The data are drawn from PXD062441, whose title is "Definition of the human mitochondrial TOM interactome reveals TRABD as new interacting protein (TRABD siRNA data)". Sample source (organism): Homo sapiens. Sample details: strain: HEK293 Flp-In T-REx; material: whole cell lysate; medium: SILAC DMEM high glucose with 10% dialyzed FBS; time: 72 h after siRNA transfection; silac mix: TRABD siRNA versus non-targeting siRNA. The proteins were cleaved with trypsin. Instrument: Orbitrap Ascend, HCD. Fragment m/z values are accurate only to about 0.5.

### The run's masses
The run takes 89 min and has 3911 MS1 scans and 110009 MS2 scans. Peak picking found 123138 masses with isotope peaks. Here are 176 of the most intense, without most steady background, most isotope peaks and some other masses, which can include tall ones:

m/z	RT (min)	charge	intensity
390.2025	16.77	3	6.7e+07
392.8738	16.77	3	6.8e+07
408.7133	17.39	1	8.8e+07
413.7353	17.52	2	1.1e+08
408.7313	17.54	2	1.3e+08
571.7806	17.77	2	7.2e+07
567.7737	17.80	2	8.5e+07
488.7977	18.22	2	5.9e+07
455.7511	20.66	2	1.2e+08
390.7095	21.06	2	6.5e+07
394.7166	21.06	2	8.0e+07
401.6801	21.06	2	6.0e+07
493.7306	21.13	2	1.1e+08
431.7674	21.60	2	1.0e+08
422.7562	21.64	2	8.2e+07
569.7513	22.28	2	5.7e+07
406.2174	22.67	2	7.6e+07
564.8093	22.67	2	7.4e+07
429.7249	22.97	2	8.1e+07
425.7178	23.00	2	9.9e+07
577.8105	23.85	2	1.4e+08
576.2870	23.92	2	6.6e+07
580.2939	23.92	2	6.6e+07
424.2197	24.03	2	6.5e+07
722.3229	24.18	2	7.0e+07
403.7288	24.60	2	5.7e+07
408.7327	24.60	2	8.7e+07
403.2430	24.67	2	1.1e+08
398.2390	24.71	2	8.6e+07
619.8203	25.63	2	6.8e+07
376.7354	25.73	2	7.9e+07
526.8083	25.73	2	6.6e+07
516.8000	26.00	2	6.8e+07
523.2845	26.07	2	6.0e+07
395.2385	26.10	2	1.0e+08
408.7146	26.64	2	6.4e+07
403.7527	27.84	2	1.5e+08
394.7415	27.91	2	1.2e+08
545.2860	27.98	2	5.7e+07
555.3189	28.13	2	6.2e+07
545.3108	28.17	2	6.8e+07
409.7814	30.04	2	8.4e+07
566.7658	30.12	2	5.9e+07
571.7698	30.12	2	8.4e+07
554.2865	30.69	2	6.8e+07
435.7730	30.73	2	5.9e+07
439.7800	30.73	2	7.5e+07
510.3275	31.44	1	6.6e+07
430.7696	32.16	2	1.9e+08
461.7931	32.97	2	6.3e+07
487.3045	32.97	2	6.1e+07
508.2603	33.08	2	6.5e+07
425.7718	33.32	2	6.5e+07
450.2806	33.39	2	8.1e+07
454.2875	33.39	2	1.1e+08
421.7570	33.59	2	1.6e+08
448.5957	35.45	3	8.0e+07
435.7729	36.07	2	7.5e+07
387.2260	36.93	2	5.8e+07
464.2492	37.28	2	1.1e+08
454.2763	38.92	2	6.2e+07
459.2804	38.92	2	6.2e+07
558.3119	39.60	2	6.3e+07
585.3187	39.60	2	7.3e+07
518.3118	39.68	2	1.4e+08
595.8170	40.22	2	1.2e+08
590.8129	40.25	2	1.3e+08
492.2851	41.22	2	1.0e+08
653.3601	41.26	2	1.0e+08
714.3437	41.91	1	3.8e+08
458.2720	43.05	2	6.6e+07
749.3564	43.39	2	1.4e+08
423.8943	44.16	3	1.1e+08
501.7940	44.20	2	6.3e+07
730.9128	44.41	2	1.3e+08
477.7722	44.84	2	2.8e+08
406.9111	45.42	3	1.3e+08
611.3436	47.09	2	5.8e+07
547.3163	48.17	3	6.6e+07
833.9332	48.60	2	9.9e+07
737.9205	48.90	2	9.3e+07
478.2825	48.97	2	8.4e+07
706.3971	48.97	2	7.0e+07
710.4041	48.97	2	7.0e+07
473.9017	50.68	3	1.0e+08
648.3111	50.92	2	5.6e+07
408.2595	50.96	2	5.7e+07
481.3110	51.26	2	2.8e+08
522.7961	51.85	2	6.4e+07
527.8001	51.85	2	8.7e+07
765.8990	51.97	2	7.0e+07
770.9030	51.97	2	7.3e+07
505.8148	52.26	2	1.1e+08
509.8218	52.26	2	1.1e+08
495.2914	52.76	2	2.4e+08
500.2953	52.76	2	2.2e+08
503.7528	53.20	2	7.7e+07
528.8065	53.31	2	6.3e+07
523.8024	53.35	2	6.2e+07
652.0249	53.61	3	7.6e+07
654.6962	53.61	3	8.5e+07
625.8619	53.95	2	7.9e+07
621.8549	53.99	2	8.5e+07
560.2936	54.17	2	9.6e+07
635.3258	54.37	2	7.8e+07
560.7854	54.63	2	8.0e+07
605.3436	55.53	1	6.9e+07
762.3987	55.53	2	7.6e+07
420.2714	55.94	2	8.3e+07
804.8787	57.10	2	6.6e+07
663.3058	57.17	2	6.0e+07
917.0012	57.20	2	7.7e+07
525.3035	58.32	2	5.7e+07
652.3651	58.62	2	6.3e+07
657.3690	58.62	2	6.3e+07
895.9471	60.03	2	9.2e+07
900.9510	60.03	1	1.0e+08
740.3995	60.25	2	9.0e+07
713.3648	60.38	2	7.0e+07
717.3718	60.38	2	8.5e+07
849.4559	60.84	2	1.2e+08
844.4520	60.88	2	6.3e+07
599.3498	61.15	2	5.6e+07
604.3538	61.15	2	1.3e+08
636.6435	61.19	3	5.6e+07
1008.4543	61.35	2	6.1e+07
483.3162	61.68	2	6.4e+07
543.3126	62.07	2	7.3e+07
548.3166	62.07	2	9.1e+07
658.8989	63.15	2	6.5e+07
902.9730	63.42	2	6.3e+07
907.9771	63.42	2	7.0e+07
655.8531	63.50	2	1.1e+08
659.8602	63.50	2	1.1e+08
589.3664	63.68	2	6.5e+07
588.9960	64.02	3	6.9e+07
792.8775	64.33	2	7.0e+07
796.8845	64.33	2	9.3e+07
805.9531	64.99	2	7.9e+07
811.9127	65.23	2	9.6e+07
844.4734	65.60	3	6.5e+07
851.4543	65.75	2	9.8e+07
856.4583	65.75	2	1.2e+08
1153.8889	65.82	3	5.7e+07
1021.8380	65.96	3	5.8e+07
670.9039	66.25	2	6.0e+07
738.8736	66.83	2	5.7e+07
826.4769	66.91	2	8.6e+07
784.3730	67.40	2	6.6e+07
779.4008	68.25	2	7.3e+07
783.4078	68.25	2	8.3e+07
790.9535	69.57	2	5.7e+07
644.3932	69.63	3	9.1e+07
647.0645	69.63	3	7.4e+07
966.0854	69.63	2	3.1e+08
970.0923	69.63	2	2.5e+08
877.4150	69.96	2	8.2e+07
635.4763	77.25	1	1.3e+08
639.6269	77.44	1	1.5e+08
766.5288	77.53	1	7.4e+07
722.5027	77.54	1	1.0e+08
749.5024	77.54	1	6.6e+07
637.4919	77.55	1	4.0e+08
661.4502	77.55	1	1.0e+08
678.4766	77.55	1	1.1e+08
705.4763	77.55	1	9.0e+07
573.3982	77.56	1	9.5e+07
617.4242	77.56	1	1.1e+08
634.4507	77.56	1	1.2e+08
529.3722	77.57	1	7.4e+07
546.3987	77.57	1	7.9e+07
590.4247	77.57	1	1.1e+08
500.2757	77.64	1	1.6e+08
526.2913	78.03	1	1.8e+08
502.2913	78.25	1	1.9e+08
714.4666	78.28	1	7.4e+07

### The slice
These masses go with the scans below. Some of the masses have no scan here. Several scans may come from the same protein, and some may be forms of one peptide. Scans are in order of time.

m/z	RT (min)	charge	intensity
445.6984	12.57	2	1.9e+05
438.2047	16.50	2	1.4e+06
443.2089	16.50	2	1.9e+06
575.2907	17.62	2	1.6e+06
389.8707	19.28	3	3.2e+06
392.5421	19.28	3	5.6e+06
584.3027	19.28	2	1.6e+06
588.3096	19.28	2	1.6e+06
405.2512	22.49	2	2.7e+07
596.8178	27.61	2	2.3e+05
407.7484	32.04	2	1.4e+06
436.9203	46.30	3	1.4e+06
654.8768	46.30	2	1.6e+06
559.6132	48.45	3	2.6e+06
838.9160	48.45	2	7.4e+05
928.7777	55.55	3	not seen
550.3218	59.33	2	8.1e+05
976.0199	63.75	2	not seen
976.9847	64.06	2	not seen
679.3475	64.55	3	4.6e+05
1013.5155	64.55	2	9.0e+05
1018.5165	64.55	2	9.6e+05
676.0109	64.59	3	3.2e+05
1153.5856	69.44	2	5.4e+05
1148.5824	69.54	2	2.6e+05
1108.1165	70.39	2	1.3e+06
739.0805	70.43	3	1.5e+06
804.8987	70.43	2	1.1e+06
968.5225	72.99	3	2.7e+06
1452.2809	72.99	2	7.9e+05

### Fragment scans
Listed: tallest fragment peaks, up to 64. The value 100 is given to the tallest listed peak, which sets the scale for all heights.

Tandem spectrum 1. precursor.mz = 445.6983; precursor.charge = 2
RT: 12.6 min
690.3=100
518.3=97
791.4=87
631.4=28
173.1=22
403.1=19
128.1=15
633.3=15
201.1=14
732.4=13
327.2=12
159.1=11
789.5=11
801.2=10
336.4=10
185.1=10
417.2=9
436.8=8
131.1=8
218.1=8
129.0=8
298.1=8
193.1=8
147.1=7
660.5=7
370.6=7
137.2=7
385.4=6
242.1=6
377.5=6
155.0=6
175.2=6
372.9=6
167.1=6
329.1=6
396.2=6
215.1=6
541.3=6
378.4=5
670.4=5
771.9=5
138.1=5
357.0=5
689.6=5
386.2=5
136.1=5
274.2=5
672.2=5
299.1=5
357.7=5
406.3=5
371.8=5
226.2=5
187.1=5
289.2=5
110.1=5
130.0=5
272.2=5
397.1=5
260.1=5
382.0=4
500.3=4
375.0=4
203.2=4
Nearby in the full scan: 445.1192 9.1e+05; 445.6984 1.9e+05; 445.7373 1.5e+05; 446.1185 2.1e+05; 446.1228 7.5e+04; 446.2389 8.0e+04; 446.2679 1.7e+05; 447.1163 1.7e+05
Hits:
* VTGDDSMR(+10) 99%
Protein: Filamin-A (FLNA, P21333)
Fragment ions: 173.1 -> a2 | 185.1 -> y1 | 201.1 -> b2 | 403.1 -> y3 | 436.8 -> precursor-H2O²⁺ | 500.3 -> y4-H2O | 518.3 -> y4 | 633.3 -> y5 | 672.2 -> y6-H2O | 690.3 -> y6 | 791.4 -> y7

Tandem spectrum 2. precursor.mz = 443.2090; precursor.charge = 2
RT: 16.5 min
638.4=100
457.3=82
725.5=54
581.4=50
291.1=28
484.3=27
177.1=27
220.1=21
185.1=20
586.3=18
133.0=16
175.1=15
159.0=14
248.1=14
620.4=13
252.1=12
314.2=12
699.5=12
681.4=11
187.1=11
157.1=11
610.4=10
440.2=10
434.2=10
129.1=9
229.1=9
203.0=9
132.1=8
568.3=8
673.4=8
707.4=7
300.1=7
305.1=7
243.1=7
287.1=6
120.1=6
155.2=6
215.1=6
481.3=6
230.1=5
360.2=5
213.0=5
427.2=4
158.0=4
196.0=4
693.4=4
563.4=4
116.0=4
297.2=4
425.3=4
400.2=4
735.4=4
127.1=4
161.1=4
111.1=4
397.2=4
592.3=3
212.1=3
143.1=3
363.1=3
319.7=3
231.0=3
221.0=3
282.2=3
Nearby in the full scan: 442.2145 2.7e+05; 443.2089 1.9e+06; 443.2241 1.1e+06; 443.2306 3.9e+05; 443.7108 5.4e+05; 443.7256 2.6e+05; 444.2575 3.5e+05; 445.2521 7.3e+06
Hits:
* C(cam)SGPGLER(+10) 99%
Protein: Filamin-A (FLNA, P21333)
Fragment ions: 133.0 -> a1 | 185.1 -> y1 | 220.1 -> a2 | 248.1 -> b2 | 287.1 -> b3-H2O | 297.2 -> y2-NH3 | 305.1 -> b3 | 314.2 -> y2 | 427.2 -> y3 | 434.2 -> precursor-H2O²⁺ | 484.3 -> y4 | 563.4 -> y5-H2O | 581.4 -> y5 | 620.4 -> y6-H2O | 638.4 -> y6 | 707.4 -> y7-H2O | 725.5 -> y7

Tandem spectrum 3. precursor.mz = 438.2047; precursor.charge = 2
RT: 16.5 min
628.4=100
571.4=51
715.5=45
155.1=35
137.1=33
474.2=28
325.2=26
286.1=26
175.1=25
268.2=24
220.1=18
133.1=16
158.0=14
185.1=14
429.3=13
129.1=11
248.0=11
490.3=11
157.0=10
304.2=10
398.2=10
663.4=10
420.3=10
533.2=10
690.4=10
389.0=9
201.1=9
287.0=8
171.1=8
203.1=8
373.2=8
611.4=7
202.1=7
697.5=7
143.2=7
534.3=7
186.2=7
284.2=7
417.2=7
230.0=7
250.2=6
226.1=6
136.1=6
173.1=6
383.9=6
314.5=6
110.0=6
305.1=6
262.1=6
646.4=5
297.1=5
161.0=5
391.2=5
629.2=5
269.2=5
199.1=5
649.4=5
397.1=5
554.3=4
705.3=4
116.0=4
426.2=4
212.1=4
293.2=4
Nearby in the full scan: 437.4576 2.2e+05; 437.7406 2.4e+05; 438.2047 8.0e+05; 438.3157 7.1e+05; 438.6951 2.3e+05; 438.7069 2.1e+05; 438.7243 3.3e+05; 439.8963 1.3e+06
Against scan 2, this peptide measures about 10.01 Da lighter. Shared peaks include that scan's b2 and b3. Moved by the same mass: scan 2's y1 to 175.1, y2 to 304.2, y3 to 417.2, y4 to 474.2, y5 to 571.4.
Hits:
* C(cam)SGPGLER 99%
Protein: Filamin-A (FLNA, P21333)
Fragment ions: 133.1 -> a1 | 158.0 -> y1-NH3 | 175.1 -> y1 | 220.1 -> a2 | 230.0 -> b2-H2O | 248.0 -> b2 | 286.1 -> y2-H2O or y5²⁺ | 304.2 -> y2 | 305.1 -> b3 | 417.2 -> y3 | 429.3 -> precursor-H2O²⁺ | 474.2 -> y4 | 571.4 -> y5 | 611.4 -> y6-NH3 | 628.4 -> y6 | 629.2 -> y6+i | 715.5 -> y7

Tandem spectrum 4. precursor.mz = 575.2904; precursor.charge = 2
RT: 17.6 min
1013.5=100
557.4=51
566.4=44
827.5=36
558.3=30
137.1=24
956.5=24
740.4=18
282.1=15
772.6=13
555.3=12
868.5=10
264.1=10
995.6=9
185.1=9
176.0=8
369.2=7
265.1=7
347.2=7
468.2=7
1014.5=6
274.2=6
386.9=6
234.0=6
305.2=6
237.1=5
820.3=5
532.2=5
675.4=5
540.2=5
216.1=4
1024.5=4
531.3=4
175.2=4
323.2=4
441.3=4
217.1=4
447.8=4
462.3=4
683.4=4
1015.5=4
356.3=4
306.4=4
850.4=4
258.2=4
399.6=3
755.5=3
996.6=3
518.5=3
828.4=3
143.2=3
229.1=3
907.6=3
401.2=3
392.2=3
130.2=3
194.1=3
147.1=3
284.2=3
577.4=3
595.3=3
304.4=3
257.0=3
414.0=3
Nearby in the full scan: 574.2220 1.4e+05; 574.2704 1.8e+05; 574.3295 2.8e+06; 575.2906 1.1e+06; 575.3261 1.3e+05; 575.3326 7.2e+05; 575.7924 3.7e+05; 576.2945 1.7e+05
Hits:
* K(+8)GESGQSWPR(+10) 99%
Protein: Prostaglandin E synthase 3 (PTGES3, Q15185)
Fragment ions: 176.0 -> b2-H2O | 185.1 -> y1 | 194.1 -> b2 | 264.1 -> y2-H2O | 282.1 -> y2 | 305.2 -> b3-H2O | 323.2 -> b3 | 392.2 -> b4-H2O | 468.2 -> y3 | 555.3 -> y4 | 566.4 -> precursor-H2O²⁺ | 577.4 -> b6-H2O | 595.3 -> b6 | 683.4 -> y5 | 740.4 -> y6 | 827.5 -> y7 | 828.4 -> y7+i | 850.4 -> b8-H2O | 868.5 -> b8 | 956.5 -> y8 | 995.6 -> y9-H2O | 1013.5 -> y9 | 1014.5 -> y9+i

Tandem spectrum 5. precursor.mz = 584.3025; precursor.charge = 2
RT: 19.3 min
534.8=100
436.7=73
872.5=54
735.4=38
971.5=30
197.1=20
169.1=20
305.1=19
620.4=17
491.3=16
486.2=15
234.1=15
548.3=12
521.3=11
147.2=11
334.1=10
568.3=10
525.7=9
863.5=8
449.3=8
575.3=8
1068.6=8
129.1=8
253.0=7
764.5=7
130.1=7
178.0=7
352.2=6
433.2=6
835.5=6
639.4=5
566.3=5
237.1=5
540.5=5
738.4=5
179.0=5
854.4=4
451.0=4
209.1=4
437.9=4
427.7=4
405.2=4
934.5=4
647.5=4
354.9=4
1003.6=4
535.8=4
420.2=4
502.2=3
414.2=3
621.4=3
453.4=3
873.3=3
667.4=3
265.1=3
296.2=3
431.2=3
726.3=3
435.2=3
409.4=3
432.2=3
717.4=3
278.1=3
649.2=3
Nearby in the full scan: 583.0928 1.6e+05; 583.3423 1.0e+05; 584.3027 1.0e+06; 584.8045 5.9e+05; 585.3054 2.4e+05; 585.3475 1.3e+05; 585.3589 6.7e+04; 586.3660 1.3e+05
Hits:
* VPVHDVTDASK 99%
Protein: Filamin-A (FLNA, P21333)
Fragment ions: 129.1 -> y1-H2O | 147.2 -> y1 | 169.1 -> a2 | 197.1 -> b2 | 234.1 -> y2 | 278.1 -> b3-H2O | 296.2 -> b3 | 305.1 -> y3 | 405.2 -> a4 | 420.2 -> y4 | 433.2 -> b4 | 436.7 -> y8²⁺ | 486.2 -> y9²⁺ | 521.3 -> y5 | 534.8 -> y10²⁺ | 548.3 -> b5 | 575.3 -> precursor-H2O²⁺ | 620.4 -> y6 | 621.4 -> y6+i | 647.5 -> b6 | 717.4 -> y7-H2O | 735.4 -> y7 | 835.5 -> a8 | 854.4 -> y8-H2O | 863.5 -> b8 | 872.5 -> y8 | 873.3 -> y8+i | 934.5 -> b9 | 971.5 -> y9 | 1003.6 -> b10-H2O | 1068.6 -> y10

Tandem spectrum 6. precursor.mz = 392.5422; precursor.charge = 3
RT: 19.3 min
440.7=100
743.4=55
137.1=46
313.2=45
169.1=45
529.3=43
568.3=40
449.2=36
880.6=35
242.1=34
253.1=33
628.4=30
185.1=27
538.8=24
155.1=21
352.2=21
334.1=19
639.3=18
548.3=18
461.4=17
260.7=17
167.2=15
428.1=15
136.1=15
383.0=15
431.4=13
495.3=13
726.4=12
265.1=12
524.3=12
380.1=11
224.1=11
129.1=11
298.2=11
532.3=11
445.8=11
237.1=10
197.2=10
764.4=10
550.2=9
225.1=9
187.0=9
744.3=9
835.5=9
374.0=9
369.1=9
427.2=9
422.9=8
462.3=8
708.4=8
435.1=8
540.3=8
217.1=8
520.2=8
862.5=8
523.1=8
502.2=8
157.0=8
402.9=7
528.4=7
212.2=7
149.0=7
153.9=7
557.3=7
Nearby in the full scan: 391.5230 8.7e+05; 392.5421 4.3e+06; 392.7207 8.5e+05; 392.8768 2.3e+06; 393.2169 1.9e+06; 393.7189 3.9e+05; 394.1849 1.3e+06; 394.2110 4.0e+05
Compared with scan 5, this peptide measures about 8.01 Da heavier. The peaks in common include scan 5's b2 and b5. Moved by the same mass: that scan's y1 to 155.1, y2 to 242.1, y3 to 313.2, y4 to 428.1, y5 to 529.3.
Hits:
* VPVHDVTDASK(+8) 99%
Protein: Filamin-A (FLNA, P21333)
Fragment ions: 137.1 -> y1-H2O | 155.1 -> y1 | 157.0 -> y3²⁺ | 169.1 -> a2 | 197.2 -> b2 | 217.1 -> b4²⁺ | 224.1 -> y2-H2O | 242.1 -> y2 | 265.1 -> y5²⁺ | 313.2 -> y3 | 428.1 -> y4 | 440.7 -> y8²⁺ | 502.2 -> b10-H2O²⁺ | 529.3 -> y5 | 538.8 -> y10²⁺ | 548.3 -> b5 | 628.4 -> y6 | 743.4 -> y7 | 744.3 -> y7+i | 862.5 -> y8-H2O | 880.6 -> y8

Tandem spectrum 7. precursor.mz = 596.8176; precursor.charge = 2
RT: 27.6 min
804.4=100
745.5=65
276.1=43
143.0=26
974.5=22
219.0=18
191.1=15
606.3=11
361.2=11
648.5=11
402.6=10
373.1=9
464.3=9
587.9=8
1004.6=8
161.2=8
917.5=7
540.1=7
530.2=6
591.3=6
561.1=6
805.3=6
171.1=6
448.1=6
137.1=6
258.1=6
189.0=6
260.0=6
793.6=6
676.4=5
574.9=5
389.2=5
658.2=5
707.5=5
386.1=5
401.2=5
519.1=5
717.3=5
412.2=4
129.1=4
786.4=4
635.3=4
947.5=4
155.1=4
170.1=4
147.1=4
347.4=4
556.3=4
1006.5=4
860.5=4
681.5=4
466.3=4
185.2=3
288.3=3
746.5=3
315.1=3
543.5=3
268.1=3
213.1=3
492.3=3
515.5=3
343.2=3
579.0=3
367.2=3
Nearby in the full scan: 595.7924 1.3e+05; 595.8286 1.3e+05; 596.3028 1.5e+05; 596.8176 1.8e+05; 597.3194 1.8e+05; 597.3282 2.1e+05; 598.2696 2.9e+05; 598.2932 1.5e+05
Hits:
* TSSGDPPSPLVK(+8) 99%
Protein: Cell division cycle-associated protein 3 (CDCA3, Q99618)
Fragment ions: 137.1 -> y1-H2O | 155.1 -> y1 | 161.2 -> a2 | 171.1 -> b2-H2O | 189.0 -> b2 | 258.1 -> b3-H2O | 276.1 -> b3 | 315.1 -> b4-H2O | 367.2 -> y3 | 373.1 -> y7²⁺ | 448.1 -> b5 | 464.3 -> y4 | 587.9 -> precursor-H2O²⁺ | 648.5 -> y6 | 745.5 -> y7 | 746.5 -> y7+i | 860.5 -> y8 | 917.5 -> y9 | 1004.6 -> y10

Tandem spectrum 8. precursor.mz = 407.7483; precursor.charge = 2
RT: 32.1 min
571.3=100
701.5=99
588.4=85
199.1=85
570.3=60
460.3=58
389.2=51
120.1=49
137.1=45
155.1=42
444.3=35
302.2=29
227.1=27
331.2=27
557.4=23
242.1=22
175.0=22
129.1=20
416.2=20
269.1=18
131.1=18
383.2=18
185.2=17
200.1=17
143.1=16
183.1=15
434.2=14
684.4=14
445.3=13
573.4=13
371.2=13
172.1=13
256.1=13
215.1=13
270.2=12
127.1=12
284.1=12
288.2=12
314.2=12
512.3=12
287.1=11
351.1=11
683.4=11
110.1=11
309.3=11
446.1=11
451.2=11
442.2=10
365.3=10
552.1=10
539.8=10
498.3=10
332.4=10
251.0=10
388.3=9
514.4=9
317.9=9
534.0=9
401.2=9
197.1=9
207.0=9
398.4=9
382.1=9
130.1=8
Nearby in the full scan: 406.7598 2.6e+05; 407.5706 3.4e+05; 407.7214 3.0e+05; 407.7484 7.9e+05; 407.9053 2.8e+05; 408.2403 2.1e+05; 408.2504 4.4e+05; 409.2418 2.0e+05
Hits:
* LLQASFK(+8) 99%
Protein: Microtubule-associated protein RP/EB family member 2 (MAPRE2, Q15555)
Fragment ions: 120.1 -> immonium F | 137.1 -> y1-H2O | 155.1 -> y1 | 199.1 -> a2 | 302.2 -> y2 | 371.2 -> y3-H2O | 389.2 -> y3 | 460.3 -> y4 | 588.4 -> y5 | 683.4 -> y6-H2O | 684.4 -> y6-NH3 | 701.5 -> y6

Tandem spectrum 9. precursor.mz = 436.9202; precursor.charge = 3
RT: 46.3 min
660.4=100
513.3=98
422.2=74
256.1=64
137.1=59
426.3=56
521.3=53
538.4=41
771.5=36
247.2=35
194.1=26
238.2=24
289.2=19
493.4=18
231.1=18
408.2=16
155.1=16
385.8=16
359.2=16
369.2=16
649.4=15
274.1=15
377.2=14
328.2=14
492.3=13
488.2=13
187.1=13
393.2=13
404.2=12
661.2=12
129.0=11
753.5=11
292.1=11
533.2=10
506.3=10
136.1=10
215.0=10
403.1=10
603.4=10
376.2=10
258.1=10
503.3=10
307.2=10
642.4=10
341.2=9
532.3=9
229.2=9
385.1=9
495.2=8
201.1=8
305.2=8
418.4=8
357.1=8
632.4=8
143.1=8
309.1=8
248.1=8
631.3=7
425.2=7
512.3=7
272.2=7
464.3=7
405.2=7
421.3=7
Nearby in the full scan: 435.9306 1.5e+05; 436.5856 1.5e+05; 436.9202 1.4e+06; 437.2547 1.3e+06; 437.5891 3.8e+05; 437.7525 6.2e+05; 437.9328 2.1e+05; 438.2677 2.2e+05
Hits:
* GK(+8)LDVQFSGLTK(+8) 99%
Protein: Filamin-A (FLNA, P21333)
Fragment ions: 137.1 -> y1-H2O | 155.1 -> y1 | 194.1 -> b2 | 238.2 -> y2-H2O | 256.1 -> y2 | 289.2 -> b3-H2O | 307.2 -> b3 | 369.2 -> y3 | 422.2 -> b4 | 426.3 -> y4 | 503.3 -> b5-H2O | 513.3 -> y5 | 521.3 -> b5 | 631.3 -> b6-H2O | 632.4 -> b6-NH3 | 649.4 -> b6 | 660.4 -> y6 | 661.2 -> y6+i

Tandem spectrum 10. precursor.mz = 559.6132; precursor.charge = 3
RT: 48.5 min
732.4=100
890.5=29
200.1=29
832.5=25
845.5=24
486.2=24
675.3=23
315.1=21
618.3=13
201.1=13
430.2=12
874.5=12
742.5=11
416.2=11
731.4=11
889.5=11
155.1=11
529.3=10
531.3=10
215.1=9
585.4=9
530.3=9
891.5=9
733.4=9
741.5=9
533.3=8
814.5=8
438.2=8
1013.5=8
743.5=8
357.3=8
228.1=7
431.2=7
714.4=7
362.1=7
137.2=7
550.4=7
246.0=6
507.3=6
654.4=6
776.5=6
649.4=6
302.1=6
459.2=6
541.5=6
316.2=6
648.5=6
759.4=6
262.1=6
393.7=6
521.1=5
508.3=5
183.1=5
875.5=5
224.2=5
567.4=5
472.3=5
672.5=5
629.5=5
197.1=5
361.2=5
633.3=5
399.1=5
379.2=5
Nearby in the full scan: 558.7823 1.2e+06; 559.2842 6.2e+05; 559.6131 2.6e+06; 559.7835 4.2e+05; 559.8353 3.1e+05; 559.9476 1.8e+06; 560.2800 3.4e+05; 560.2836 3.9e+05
Hits:
* SK(+8)LTFSC(cam)LGGSDNFK(+8) 99%
Protein: Prostaglandin E synthase 3 (PTGES3, Q15185)
Fragment ions: 137.2 -> y1-H2O | 155.1 -> y1 | 224.2 -> b2 | 302.1 -> y2 | 416.2 -> y3 | 438.2 -> b4 | 531.3 -> y4 | 567.4 -> b5-H2O | 585.4 -> b5 | 618.3 -> y5 | 654.4 -> b6-H2O | 672.5 -> b6 | 675.3 -> y6 | 714.4 -> y7-H2O | 732.4 -> y7 | 733.4 -> y7+i | 832.5 -> b7 | 845.5 -> y8

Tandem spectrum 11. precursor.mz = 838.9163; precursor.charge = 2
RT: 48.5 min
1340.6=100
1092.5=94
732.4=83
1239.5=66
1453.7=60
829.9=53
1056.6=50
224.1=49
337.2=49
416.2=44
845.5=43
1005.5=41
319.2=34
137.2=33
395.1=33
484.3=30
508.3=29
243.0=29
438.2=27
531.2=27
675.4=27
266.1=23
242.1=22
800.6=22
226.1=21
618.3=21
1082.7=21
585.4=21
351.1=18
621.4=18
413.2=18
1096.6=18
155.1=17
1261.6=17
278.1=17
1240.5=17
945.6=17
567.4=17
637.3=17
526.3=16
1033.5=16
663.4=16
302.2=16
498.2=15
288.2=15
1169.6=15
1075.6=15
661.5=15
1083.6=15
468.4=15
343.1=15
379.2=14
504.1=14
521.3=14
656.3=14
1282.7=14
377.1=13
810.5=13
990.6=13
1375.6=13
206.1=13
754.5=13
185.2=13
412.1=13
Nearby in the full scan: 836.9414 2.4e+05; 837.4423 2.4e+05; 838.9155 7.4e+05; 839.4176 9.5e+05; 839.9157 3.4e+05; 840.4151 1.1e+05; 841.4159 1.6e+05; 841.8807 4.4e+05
Same neutral mass as scan 10, in a different charge state and at about the same time. Shared peaks include that scan's y1, y2, y3, y4, y5, y6, y7 and y8.
Hits:
* SK(+8)LTFSC(cam)LGGSDNFK(+8) 99%
Protein: Prostaglandin E synthase 3 (PTGES3, Q15185)
Fragment ions: 155.1 -> y1 | 206.1 -> b2-H2O | 224.1 -> b2 | 302.2 -> y2 | 319.2 -> b3-H2O | 337.2 -> b3 | 416.2 -> y3 | 438.2 -> b4 | 531.2 -> y4 | 567.4 -> b5-H2O | 585.4 -> b5 | 618.3 -> y5 | 675.4 -> y6 | 732.4 -> y7 | 829.9 -> precursor-H2O²⁺ | 845.5 -> y8 | 945.6 -> b8 | 1005.5 -> y9 | 1092.5 -> y10 | 1239.5 -> y11 | 1240.5 -> y11+i | 1261.6 -> b12 | 1340.6 -> y12 | 1375.6 -> b13 | 1453.7 -> y13

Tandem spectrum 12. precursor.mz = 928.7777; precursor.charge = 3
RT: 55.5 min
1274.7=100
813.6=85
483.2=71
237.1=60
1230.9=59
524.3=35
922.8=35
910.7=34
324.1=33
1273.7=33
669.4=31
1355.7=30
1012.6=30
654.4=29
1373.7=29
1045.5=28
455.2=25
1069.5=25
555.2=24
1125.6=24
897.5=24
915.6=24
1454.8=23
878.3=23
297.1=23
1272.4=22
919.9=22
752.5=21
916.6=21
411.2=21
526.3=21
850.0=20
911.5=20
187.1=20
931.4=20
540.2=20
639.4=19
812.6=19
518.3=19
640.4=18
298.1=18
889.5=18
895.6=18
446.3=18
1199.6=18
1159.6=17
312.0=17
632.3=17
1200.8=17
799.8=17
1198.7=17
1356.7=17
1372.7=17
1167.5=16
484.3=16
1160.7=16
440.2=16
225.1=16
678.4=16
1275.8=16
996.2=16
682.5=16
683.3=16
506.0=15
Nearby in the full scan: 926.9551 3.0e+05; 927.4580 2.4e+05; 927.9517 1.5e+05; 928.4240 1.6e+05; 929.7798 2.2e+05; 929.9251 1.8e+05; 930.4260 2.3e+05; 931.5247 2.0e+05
Hits:
* VHSPSGALEEC(cam)YVTEIDQDK(+8)YAVR(+10) 99%
Protein: Filamin-A (FLNA, P21333)
Fragment ions: 237.1 -> b2 | 324.1 -> b3 | 518.3 -> y4 | 540.2 -> y13³⁺ | 654.4 -> y5 | 678.4 -> y11²⁺ | 889.5 -> y14²⁺ | 897.5 -> y7 | 922.8 -> precursor-H2O³⁺ | 1012.6 -> y8 | 1125.6 -> y9 | 1167.5 -> b11 | 1230.9 -> y21²⁺ | 1274.7 -> y22²⁺ | 1355.7 -> y11 | 1356.7 -> y11+i | 1454.8 -> y12

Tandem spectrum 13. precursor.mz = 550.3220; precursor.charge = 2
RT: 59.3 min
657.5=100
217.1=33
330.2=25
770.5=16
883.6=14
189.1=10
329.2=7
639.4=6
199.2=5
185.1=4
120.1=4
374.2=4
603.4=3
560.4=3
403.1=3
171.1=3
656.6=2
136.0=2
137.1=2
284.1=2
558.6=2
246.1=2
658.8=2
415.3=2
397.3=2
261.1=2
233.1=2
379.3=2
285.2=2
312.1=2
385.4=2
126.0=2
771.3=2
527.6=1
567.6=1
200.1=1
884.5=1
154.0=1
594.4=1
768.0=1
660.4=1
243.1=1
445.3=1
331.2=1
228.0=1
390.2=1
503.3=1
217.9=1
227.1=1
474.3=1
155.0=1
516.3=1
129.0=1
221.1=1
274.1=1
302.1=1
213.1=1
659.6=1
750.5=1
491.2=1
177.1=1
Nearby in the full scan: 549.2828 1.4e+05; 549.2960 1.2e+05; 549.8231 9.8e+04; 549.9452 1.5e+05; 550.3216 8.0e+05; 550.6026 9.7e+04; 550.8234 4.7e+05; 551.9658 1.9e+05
Hits:
* SELIPYLVR(+10) 99%
Protein: Translation initiation factor eIF2B subunit gamma (EIF2B3, Q9NR50)
Fragment ions: 136.0 -> immonium Y | 185.1 -> y1 | 189.1 -> a2 | 199.2 -> b2-H2O | 217.1 -> b2 | 284.1 -> y2 | 329.2 -> y5²⁺ | 330.2 -> b3 | 415.3 -> a4 | 560.4 -> y4 | 639.4 -> y5-H2O | 657.5 -> y5 | 770.5 -> y6 | 883.6 -> y7 | 884.5 -> y7+i

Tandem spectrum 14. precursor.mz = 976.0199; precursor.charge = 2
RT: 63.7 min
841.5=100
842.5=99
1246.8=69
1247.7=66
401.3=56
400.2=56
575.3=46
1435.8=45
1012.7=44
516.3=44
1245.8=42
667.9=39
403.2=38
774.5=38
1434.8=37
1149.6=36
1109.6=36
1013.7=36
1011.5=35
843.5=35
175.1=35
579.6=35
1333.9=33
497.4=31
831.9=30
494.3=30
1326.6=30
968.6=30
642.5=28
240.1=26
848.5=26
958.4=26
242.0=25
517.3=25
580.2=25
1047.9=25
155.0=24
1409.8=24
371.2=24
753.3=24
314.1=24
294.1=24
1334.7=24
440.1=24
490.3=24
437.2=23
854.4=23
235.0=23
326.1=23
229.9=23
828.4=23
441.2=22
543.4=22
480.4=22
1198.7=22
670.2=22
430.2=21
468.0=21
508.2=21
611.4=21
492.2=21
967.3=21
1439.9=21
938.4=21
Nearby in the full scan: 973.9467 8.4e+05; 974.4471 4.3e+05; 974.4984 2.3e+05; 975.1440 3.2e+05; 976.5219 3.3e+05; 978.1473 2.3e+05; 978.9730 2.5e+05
Hits:
* GTPQTPKDDPAITLLNNR 45%
Fragment ions: 175.1 -> y1 | 403.2 -> y3 | 516.3 -> y4 | 611.4 -> y5-H2O | 831.9 -> b16²⁺ | 843.5 -> y7 | 848.5 -> y15²⁺ | 967.3 -> precursor-H2O²⁺ | 1011.5 -> y9 | 1435.8 -> b14

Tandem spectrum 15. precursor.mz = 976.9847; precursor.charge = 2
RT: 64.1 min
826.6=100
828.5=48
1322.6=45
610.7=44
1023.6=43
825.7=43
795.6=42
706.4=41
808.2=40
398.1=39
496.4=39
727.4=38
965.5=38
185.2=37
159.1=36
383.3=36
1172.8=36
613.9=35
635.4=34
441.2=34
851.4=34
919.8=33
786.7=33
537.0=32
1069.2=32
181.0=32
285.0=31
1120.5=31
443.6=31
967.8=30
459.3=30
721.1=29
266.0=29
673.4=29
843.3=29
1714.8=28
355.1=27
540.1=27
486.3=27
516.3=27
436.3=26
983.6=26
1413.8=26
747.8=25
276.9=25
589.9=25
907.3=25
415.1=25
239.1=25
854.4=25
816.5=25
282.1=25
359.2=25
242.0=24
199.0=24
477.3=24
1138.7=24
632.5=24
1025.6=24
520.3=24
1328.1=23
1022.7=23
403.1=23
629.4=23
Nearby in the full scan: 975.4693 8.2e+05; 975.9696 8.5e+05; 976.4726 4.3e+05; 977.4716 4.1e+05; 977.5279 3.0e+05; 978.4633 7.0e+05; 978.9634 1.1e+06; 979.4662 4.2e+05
Hits:
* HTAMVSWGGVSIPNSPFR(+10) 55%
Protein: Filamin-A (FLNA, P21333), if the peptide is right
Fragment ions: 159.1 -> immonium W | 185.2 -> y1 | 239.1 -> b2 | 282.1 -> a3 | 441.2 -> b4 | 516.3 -> y4 | 540.1 -> b5 | 613.9 -> b12²⁺ | 727.4 -> y6 | 967.8 -> precursor-H2O²⁺ | 1413.8 -> y13 | 1714.8 -> y16

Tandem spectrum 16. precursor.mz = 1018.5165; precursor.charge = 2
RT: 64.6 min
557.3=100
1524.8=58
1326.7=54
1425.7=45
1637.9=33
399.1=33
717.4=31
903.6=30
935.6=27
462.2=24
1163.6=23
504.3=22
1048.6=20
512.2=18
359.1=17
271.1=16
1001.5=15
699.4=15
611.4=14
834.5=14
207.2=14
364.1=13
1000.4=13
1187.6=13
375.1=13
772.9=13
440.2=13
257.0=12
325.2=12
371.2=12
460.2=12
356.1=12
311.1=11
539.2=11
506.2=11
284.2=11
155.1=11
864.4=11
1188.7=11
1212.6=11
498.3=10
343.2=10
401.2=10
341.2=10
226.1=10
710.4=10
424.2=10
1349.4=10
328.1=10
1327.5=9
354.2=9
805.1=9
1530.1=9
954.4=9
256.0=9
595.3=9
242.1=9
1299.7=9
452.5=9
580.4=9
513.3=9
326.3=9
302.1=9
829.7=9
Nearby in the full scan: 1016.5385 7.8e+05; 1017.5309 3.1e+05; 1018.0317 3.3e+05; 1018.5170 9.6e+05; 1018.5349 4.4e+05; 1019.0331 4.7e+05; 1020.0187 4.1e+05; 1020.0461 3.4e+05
Hits:
* GAQAAIVVYDITNTDTFAR(+10) 99%
Protein: Ras-related protein Rab-5C (RAB5C, P51148)
Fragment ions: 257.0 -> b3 | 311.1 -> b4-NH3 | 328.1 -> b4 | 371.2 -> a5 | 399.1 -> b5 | 504.3 -> y4 | 512.2 -> b6 | 611.4 -> b7 | 710.4 -> b8 | 834.5 -> y7 | 935.6 -> y8 | 1048.6 -> y9 | 1163.6 -> y10 | 1299.7 -> b13-NH3 | 1326.7 -> y11 | 1327.5 -> y11+i | 1425.7 -> y12 | 1524.8 -> y13 | 1637.9 -> y14

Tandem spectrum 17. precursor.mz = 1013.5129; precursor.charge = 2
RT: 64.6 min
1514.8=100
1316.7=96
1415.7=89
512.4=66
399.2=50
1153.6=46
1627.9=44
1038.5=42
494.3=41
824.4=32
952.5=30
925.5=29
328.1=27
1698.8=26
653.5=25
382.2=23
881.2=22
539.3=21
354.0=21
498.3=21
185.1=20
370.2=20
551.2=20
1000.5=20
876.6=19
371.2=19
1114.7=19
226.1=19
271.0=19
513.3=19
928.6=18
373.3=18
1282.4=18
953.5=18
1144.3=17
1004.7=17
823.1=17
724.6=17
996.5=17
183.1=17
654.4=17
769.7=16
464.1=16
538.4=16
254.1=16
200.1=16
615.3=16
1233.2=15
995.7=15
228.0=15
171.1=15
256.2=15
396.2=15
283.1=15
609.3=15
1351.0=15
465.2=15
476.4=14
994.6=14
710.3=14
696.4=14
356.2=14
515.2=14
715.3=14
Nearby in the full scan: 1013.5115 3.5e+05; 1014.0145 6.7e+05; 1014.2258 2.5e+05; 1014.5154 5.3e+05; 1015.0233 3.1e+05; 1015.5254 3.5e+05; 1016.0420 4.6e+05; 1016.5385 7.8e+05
Against scan 16, this peptide measures about 10.01 Da lighter. Shared peaks include scan 16's b4, b5 and b6. Shifted by that mass: scan 16's y4 to 494.3, y7 to 824.4, y8 to 925.5, y9 to 1038.5, y10 to 1153.6.
Hits:
* GAQAAIVVYDITNTDTFAR 98%
Protein: Ras-related protein Rab-5C (RAB5C, P51148)
Fragment ions: 328.1 -> b4 | 382.2 -> b5-NH3 | 399.2 -> b5 | 494.3 -> y4 | 512.4 -> b6 | 513.3 -> b6+i | 609.3 -> y5 | 710.3 -> y6 or b8 | 824.4 -> y7 | 876.6 -> y16-H2O²⁺ | 925.5 -> y8 | 1004.7 -> precursor-H2O²⁺ | 1038.5 -> y9 | 1153.6 -> y10 | 1316.7 -> y11 | 1415.7 -> y12 | 1514.8 -> y13 | 1627.9 -> y14 | 1698.8 -> y15

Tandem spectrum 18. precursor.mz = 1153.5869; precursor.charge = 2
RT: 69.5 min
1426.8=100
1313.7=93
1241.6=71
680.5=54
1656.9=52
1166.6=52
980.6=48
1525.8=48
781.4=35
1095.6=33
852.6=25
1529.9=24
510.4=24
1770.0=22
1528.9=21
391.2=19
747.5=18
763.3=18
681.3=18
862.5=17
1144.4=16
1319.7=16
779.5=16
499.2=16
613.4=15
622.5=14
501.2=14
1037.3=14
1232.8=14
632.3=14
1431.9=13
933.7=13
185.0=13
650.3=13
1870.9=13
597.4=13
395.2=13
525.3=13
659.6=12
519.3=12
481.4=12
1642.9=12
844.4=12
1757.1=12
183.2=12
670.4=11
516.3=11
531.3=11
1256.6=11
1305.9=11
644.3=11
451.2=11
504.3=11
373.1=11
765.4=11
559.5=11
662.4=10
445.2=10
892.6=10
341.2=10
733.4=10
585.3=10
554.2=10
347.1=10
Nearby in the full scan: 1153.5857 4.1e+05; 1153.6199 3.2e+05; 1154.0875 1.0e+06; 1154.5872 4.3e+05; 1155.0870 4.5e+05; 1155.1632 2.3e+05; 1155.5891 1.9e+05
Hits:
* GAGSYTIMVLFADQATPTSPIR(+10) 99%
Protein: Filamin-A (FLNA, P21333)
Fragment ions: 185.0 -> y1 | 395.2 -> y3 | 519.3 -> b6-H2O | 622.5 -> a7 | 650.3 -> b7 | 662.4 -> y6-H2O | 680.5 -> y6 | 681.3 -> y6+i | 763.3 -> b8-H2O or y14²⁺ | 781.4 -> b8 or y7 | 852.6 -> y8 | 862.5 -> b9-H2O | 980.6 -> y9 | 1095.6 -> y10 | 1166.6 -> y11 | 1313.7 -> y12 | 1426.8 -> y13 | 1525.8 -> y14 | 1656.9 -> y15 | 1770.0 -> y16

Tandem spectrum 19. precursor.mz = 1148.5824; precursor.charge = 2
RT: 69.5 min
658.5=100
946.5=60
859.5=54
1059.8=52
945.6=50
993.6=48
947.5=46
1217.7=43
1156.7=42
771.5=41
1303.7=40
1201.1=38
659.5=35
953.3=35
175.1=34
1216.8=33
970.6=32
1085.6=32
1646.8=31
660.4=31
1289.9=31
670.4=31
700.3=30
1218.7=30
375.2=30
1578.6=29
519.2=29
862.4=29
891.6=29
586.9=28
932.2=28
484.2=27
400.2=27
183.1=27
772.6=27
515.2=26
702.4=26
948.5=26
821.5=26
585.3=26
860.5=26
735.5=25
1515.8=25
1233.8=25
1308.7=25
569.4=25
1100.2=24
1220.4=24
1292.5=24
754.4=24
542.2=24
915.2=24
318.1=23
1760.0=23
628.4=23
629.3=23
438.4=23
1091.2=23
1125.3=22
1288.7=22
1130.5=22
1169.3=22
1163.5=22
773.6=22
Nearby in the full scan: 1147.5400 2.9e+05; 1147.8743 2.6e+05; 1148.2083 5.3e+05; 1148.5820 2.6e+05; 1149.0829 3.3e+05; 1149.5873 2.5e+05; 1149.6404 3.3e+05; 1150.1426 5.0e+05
Against scan 18, the neutral mass is about 10.01 Da lighter. Moved by the same mass: scan 18's y1 to 175.1, y6 to 670.4, y9 to 970.6, y10 to 1085.6, y11 to 1156.7.
Hits:
* GAGSYTIMVLFADQATPTSPIR 90%
Protein: Filamin-A (FLNA, P21333)
Fragment ions: 175.1 -> y1 | 519.2 -> b6-H2O | 670.4 -> y6 | 754.4 -> y7-NH3 | 771.5 -> y7 | 772.6 -> y7+i | 862.4 -> b9-H2O | 970.6 -> y9 | 993.6 -> b10 | 1085.6 -> y10 | 1156.7 -> y11 | 1303.7 -> y12 | 1308.7 -> b13-H2O | 1515.8 -> y14 | 1646.8 -> y15 | 1760.0 -> y16

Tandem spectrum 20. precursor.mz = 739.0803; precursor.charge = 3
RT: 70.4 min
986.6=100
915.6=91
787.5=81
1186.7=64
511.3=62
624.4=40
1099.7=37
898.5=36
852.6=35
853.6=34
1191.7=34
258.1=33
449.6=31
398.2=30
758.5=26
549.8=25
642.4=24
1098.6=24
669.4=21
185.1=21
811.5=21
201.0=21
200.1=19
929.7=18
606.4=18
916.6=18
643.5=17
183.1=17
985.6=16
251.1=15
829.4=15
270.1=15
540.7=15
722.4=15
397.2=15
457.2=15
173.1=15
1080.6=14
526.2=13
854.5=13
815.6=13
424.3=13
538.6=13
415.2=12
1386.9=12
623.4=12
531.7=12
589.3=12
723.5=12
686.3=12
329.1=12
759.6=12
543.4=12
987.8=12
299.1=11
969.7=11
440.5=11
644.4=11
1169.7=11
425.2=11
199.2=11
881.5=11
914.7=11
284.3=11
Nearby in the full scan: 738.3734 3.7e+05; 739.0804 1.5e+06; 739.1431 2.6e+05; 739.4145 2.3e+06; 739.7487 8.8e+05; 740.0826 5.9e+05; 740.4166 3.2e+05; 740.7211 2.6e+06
Hits:
* QVTITGSAASISLAQYLINVR(+10) 99%
Protein: Poly(rC)-binding protein 2 (PCBP2, Q15366)
Fragment ions: 185.1 -> y1 | 200.1 -> a2 or y3²⁺ | 284.3 -> y2 | 329.1 -> b3 | 398.2 -> y3 | 424.3 -> b4-H2O | 511.3 -> y4 | 543.4 -> b5 | 549.8 -> b12-H2O²⁺ | 606.4 -> y5-H2O or b13-H2O²⁺ | 624.4 -> y5 | 669.4 -> b7-H2O | 758.5 -> b8 | 759.6 -> b8+i | 787.5 -> y6 | 811.5 -> b9-H2O | 829.4 -> b9 | 898.5 -> b10-H2O or y7-NH3 | 915.6 -> y7 | 916.6 -> y7+i | 985.6 -> y19-H2O²⁺ | 986.6 -> y8 | 987.8 -> y8+i | 1099.7 -> y9 | 1169.7 -> y10-NH3 | 1186.7 -> y10 | 1386.9 -> y12

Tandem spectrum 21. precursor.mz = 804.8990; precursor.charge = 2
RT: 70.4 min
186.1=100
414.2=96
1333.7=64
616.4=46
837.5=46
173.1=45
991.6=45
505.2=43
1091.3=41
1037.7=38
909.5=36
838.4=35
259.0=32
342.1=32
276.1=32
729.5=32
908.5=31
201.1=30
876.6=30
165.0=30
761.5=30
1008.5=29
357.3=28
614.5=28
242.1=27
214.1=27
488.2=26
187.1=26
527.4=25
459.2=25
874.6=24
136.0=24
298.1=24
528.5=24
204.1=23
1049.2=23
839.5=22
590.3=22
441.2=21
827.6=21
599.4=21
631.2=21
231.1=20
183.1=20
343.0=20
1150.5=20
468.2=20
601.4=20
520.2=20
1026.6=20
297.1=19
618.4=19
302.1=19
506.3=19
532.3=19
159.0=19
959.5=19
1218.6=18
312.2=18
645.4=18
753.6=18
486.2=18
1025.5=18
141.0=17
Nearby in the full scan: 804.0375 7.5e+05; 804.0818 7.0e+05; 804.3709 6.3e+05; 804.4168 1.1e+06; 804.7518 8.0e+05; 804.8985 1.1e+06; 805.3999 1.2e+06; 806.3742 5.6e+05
Hits:
* FQDNLDFIQWFK(+8) 99%
Protein: Microtubule-associated protein RP/EB family member 2 (MAPRE2, Q15555)
Fragment ions: 159.0 -> immonium W | 276.1 -> b2 | 302.1 -> y2 | 488.2 -> b4-NH3 or y3 | 505.2 -> b4 | 506.3 -> b4+i | 590.3 -> a5 | 599.4 -> y4-NH3 | 616.4 -> y4 | 618.4 -> b5 | 729.5 -> y5 | 876.6 -> y6 | 991.6 -> y7 | 1218.6 -> y9 | 1333.7 -> y10

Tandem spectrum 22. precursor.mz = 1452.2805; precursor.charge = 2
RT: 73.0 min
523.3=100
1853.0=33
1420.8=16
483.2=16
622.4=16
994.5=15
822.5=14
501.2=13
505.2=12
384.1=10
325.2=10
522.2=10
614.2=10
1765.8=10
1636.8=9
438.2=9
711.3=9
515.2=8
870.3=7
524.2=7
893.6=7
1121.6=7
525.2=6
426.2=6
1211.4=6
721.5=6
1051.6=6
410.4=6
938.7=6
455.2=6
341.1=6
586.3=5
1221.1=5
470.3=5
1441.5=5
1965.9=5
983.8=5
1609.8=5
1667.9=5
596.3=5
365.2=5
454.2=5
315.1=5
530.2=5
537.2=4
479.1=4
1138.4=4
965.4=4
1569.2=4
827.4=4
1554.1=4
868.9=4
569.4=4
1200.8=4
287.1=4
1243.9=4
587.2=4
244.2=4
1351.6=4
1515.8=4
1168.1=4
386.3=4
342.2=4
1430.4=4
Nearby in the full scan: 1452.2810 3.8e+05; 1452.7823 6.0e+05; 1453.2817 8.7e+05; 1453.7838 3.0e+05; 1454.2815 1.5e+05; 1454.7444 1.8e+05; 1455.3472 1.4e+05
Hits:
* VGSAADIPINISETDLSLLTATVVPPSGR(+10) 99%
Protein: Filamin-A (FLNA, P21333)
Fragment ions: 287.1 -> a4 | 315.1 -> b4 | 386.3 -> b5 | 426.2 -> y4 | 483.2 -> b6-H2O | 501.2 -> b6 | 505.2 -> y5-H2O | 523.3 -> y5 | 524.2 -> y5+i | 586.3 -> a7 | 596.3 -> b7-H2O | 614.2 -> b7 | 622.4 -> y6 | 711.3 -> b8 | 721.5 -> y7 | 822.5 -> y8 | 893.6 -> y9 | 994.5 -> y10 | 1051.6 -> b11 | 1121.6 -> b12-NH3 | 1138.4 -> b12 | 1351.6 -> b14-NH3 | 1420.8 -> y14 | 1636.8 -> y16 | 1765.8 -> y17 | 1853.0 -> y18 | 1965.9 -> y19

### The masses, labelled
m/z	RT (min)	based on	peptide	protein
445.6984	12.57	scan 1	VTGDDSMR(+10)	FLNA
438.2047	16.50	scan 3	C(cam)SGPGLER	FLNA
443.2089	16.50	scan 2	C(cam)SGPGLER(+10)	FLNA
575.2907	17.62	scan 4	K(+8)GESGQSWPR(+10)	PTGES3
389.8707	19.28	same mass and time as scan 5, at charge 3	VPVHDVTDASK	FLNA
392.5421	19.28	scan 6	VPVHDVTDASK(+8)	FLNA
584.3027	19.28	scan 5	VPVHDVTDASK	FLNA
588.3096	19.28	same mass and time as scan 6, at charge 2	VPVHDVTDASK(+8)	FLNA
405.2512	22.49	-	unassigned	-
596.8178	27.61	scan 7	TSSGDPPSPLVK(+8)	CDCA3
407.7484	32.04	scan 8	LLQASFK(+8)	MAPRE2
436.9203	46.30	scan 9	GK(+8)LDVQFSGLTK(+8)	FLNA
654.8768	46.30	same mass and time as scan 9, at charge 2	GK(+8)LDVQFSGLTK(+8)	FLNA
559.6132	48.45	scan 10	SK(+8)LTFSC(cam)LGGSDNFK(+8)	PTGES3
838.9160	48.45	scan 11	SK(+8)LTFSC(cam)LGGSDNFK(+8)	PTGES3
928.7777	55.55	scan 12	VHSPSGALEEC(cam)YVTEIDQDK(+8)YAVR(+10)	FLNA
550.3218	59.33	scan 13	SELIPYLVR(+10)	EIF2B3
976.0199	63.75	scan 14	GTPQTPKDDPAITLLNNR (only a guess)	-
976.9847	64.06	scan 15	HTAMVSWGGVSIPNSPFR(+10) (uncertain)	FLNA, if the peptide is right
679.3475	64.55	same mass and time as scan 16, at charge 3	GAQAAIVVYDITNTDTFAR(+10)	RAB5C
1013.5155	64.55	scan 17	GAQAAIVVYDITNTDTFAR	RAB5C
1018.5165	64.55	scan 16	GAQAAIVVYDITNTDTFAR(+10)	RAB5C
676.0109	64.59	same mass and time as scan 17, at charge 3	GAQAAIVVYDITNTDTFAR	RAB5C
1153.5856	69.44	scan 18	GAGSYTIMVLFADQATPTSPIR(+10)	FLNA
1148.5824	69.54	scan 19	GAGSYTIMVLFADQATPTSPIR	FLNA
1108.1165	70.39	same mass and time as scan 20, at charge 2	QVTITGSAASISLAQYLINVR(+10)	PCBP2
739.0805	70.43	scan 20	QVTITGSAASISLAQYLINVR(+10)	PCBP2
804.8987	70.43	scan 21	FQDNLDFIQWFK(+8)	MAPRE2
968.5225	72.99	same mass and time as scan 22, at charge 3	VGSAADIPINISETDLSLLTATVVPPSGR(+10)	FLNA
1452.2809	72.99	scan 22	VGSAADIPINISETDLSLLTATVVPPSGR(+10)	FLNA

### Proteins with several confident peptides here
- Scans 1, 2, 3, 5, 6, 9, 12, 18, 19 and 22: 7 peptides of Filamin-A (FLNA, P21333). These scans cover residues 842-863, 905-916, 1165-1172, 1440-1450, 1952-1959, 1965-1993 and 2368-2391 of its 2647 residues. Scan 15 may belong here too.
- Scans 4, 10 and 11: 2 peptides of Prostaglandin E synthase 3 (PTGES3, Q15185). These scans cover residues 34-48 and 79-88 of its 160 residues.
- Scans 8 and 21: 2 peptides of Microtubule-associated protein RP/EB family member 2 (MAPRE2, Q15555). These scans cover residues 120-126 and 144-155 of its 327 residues.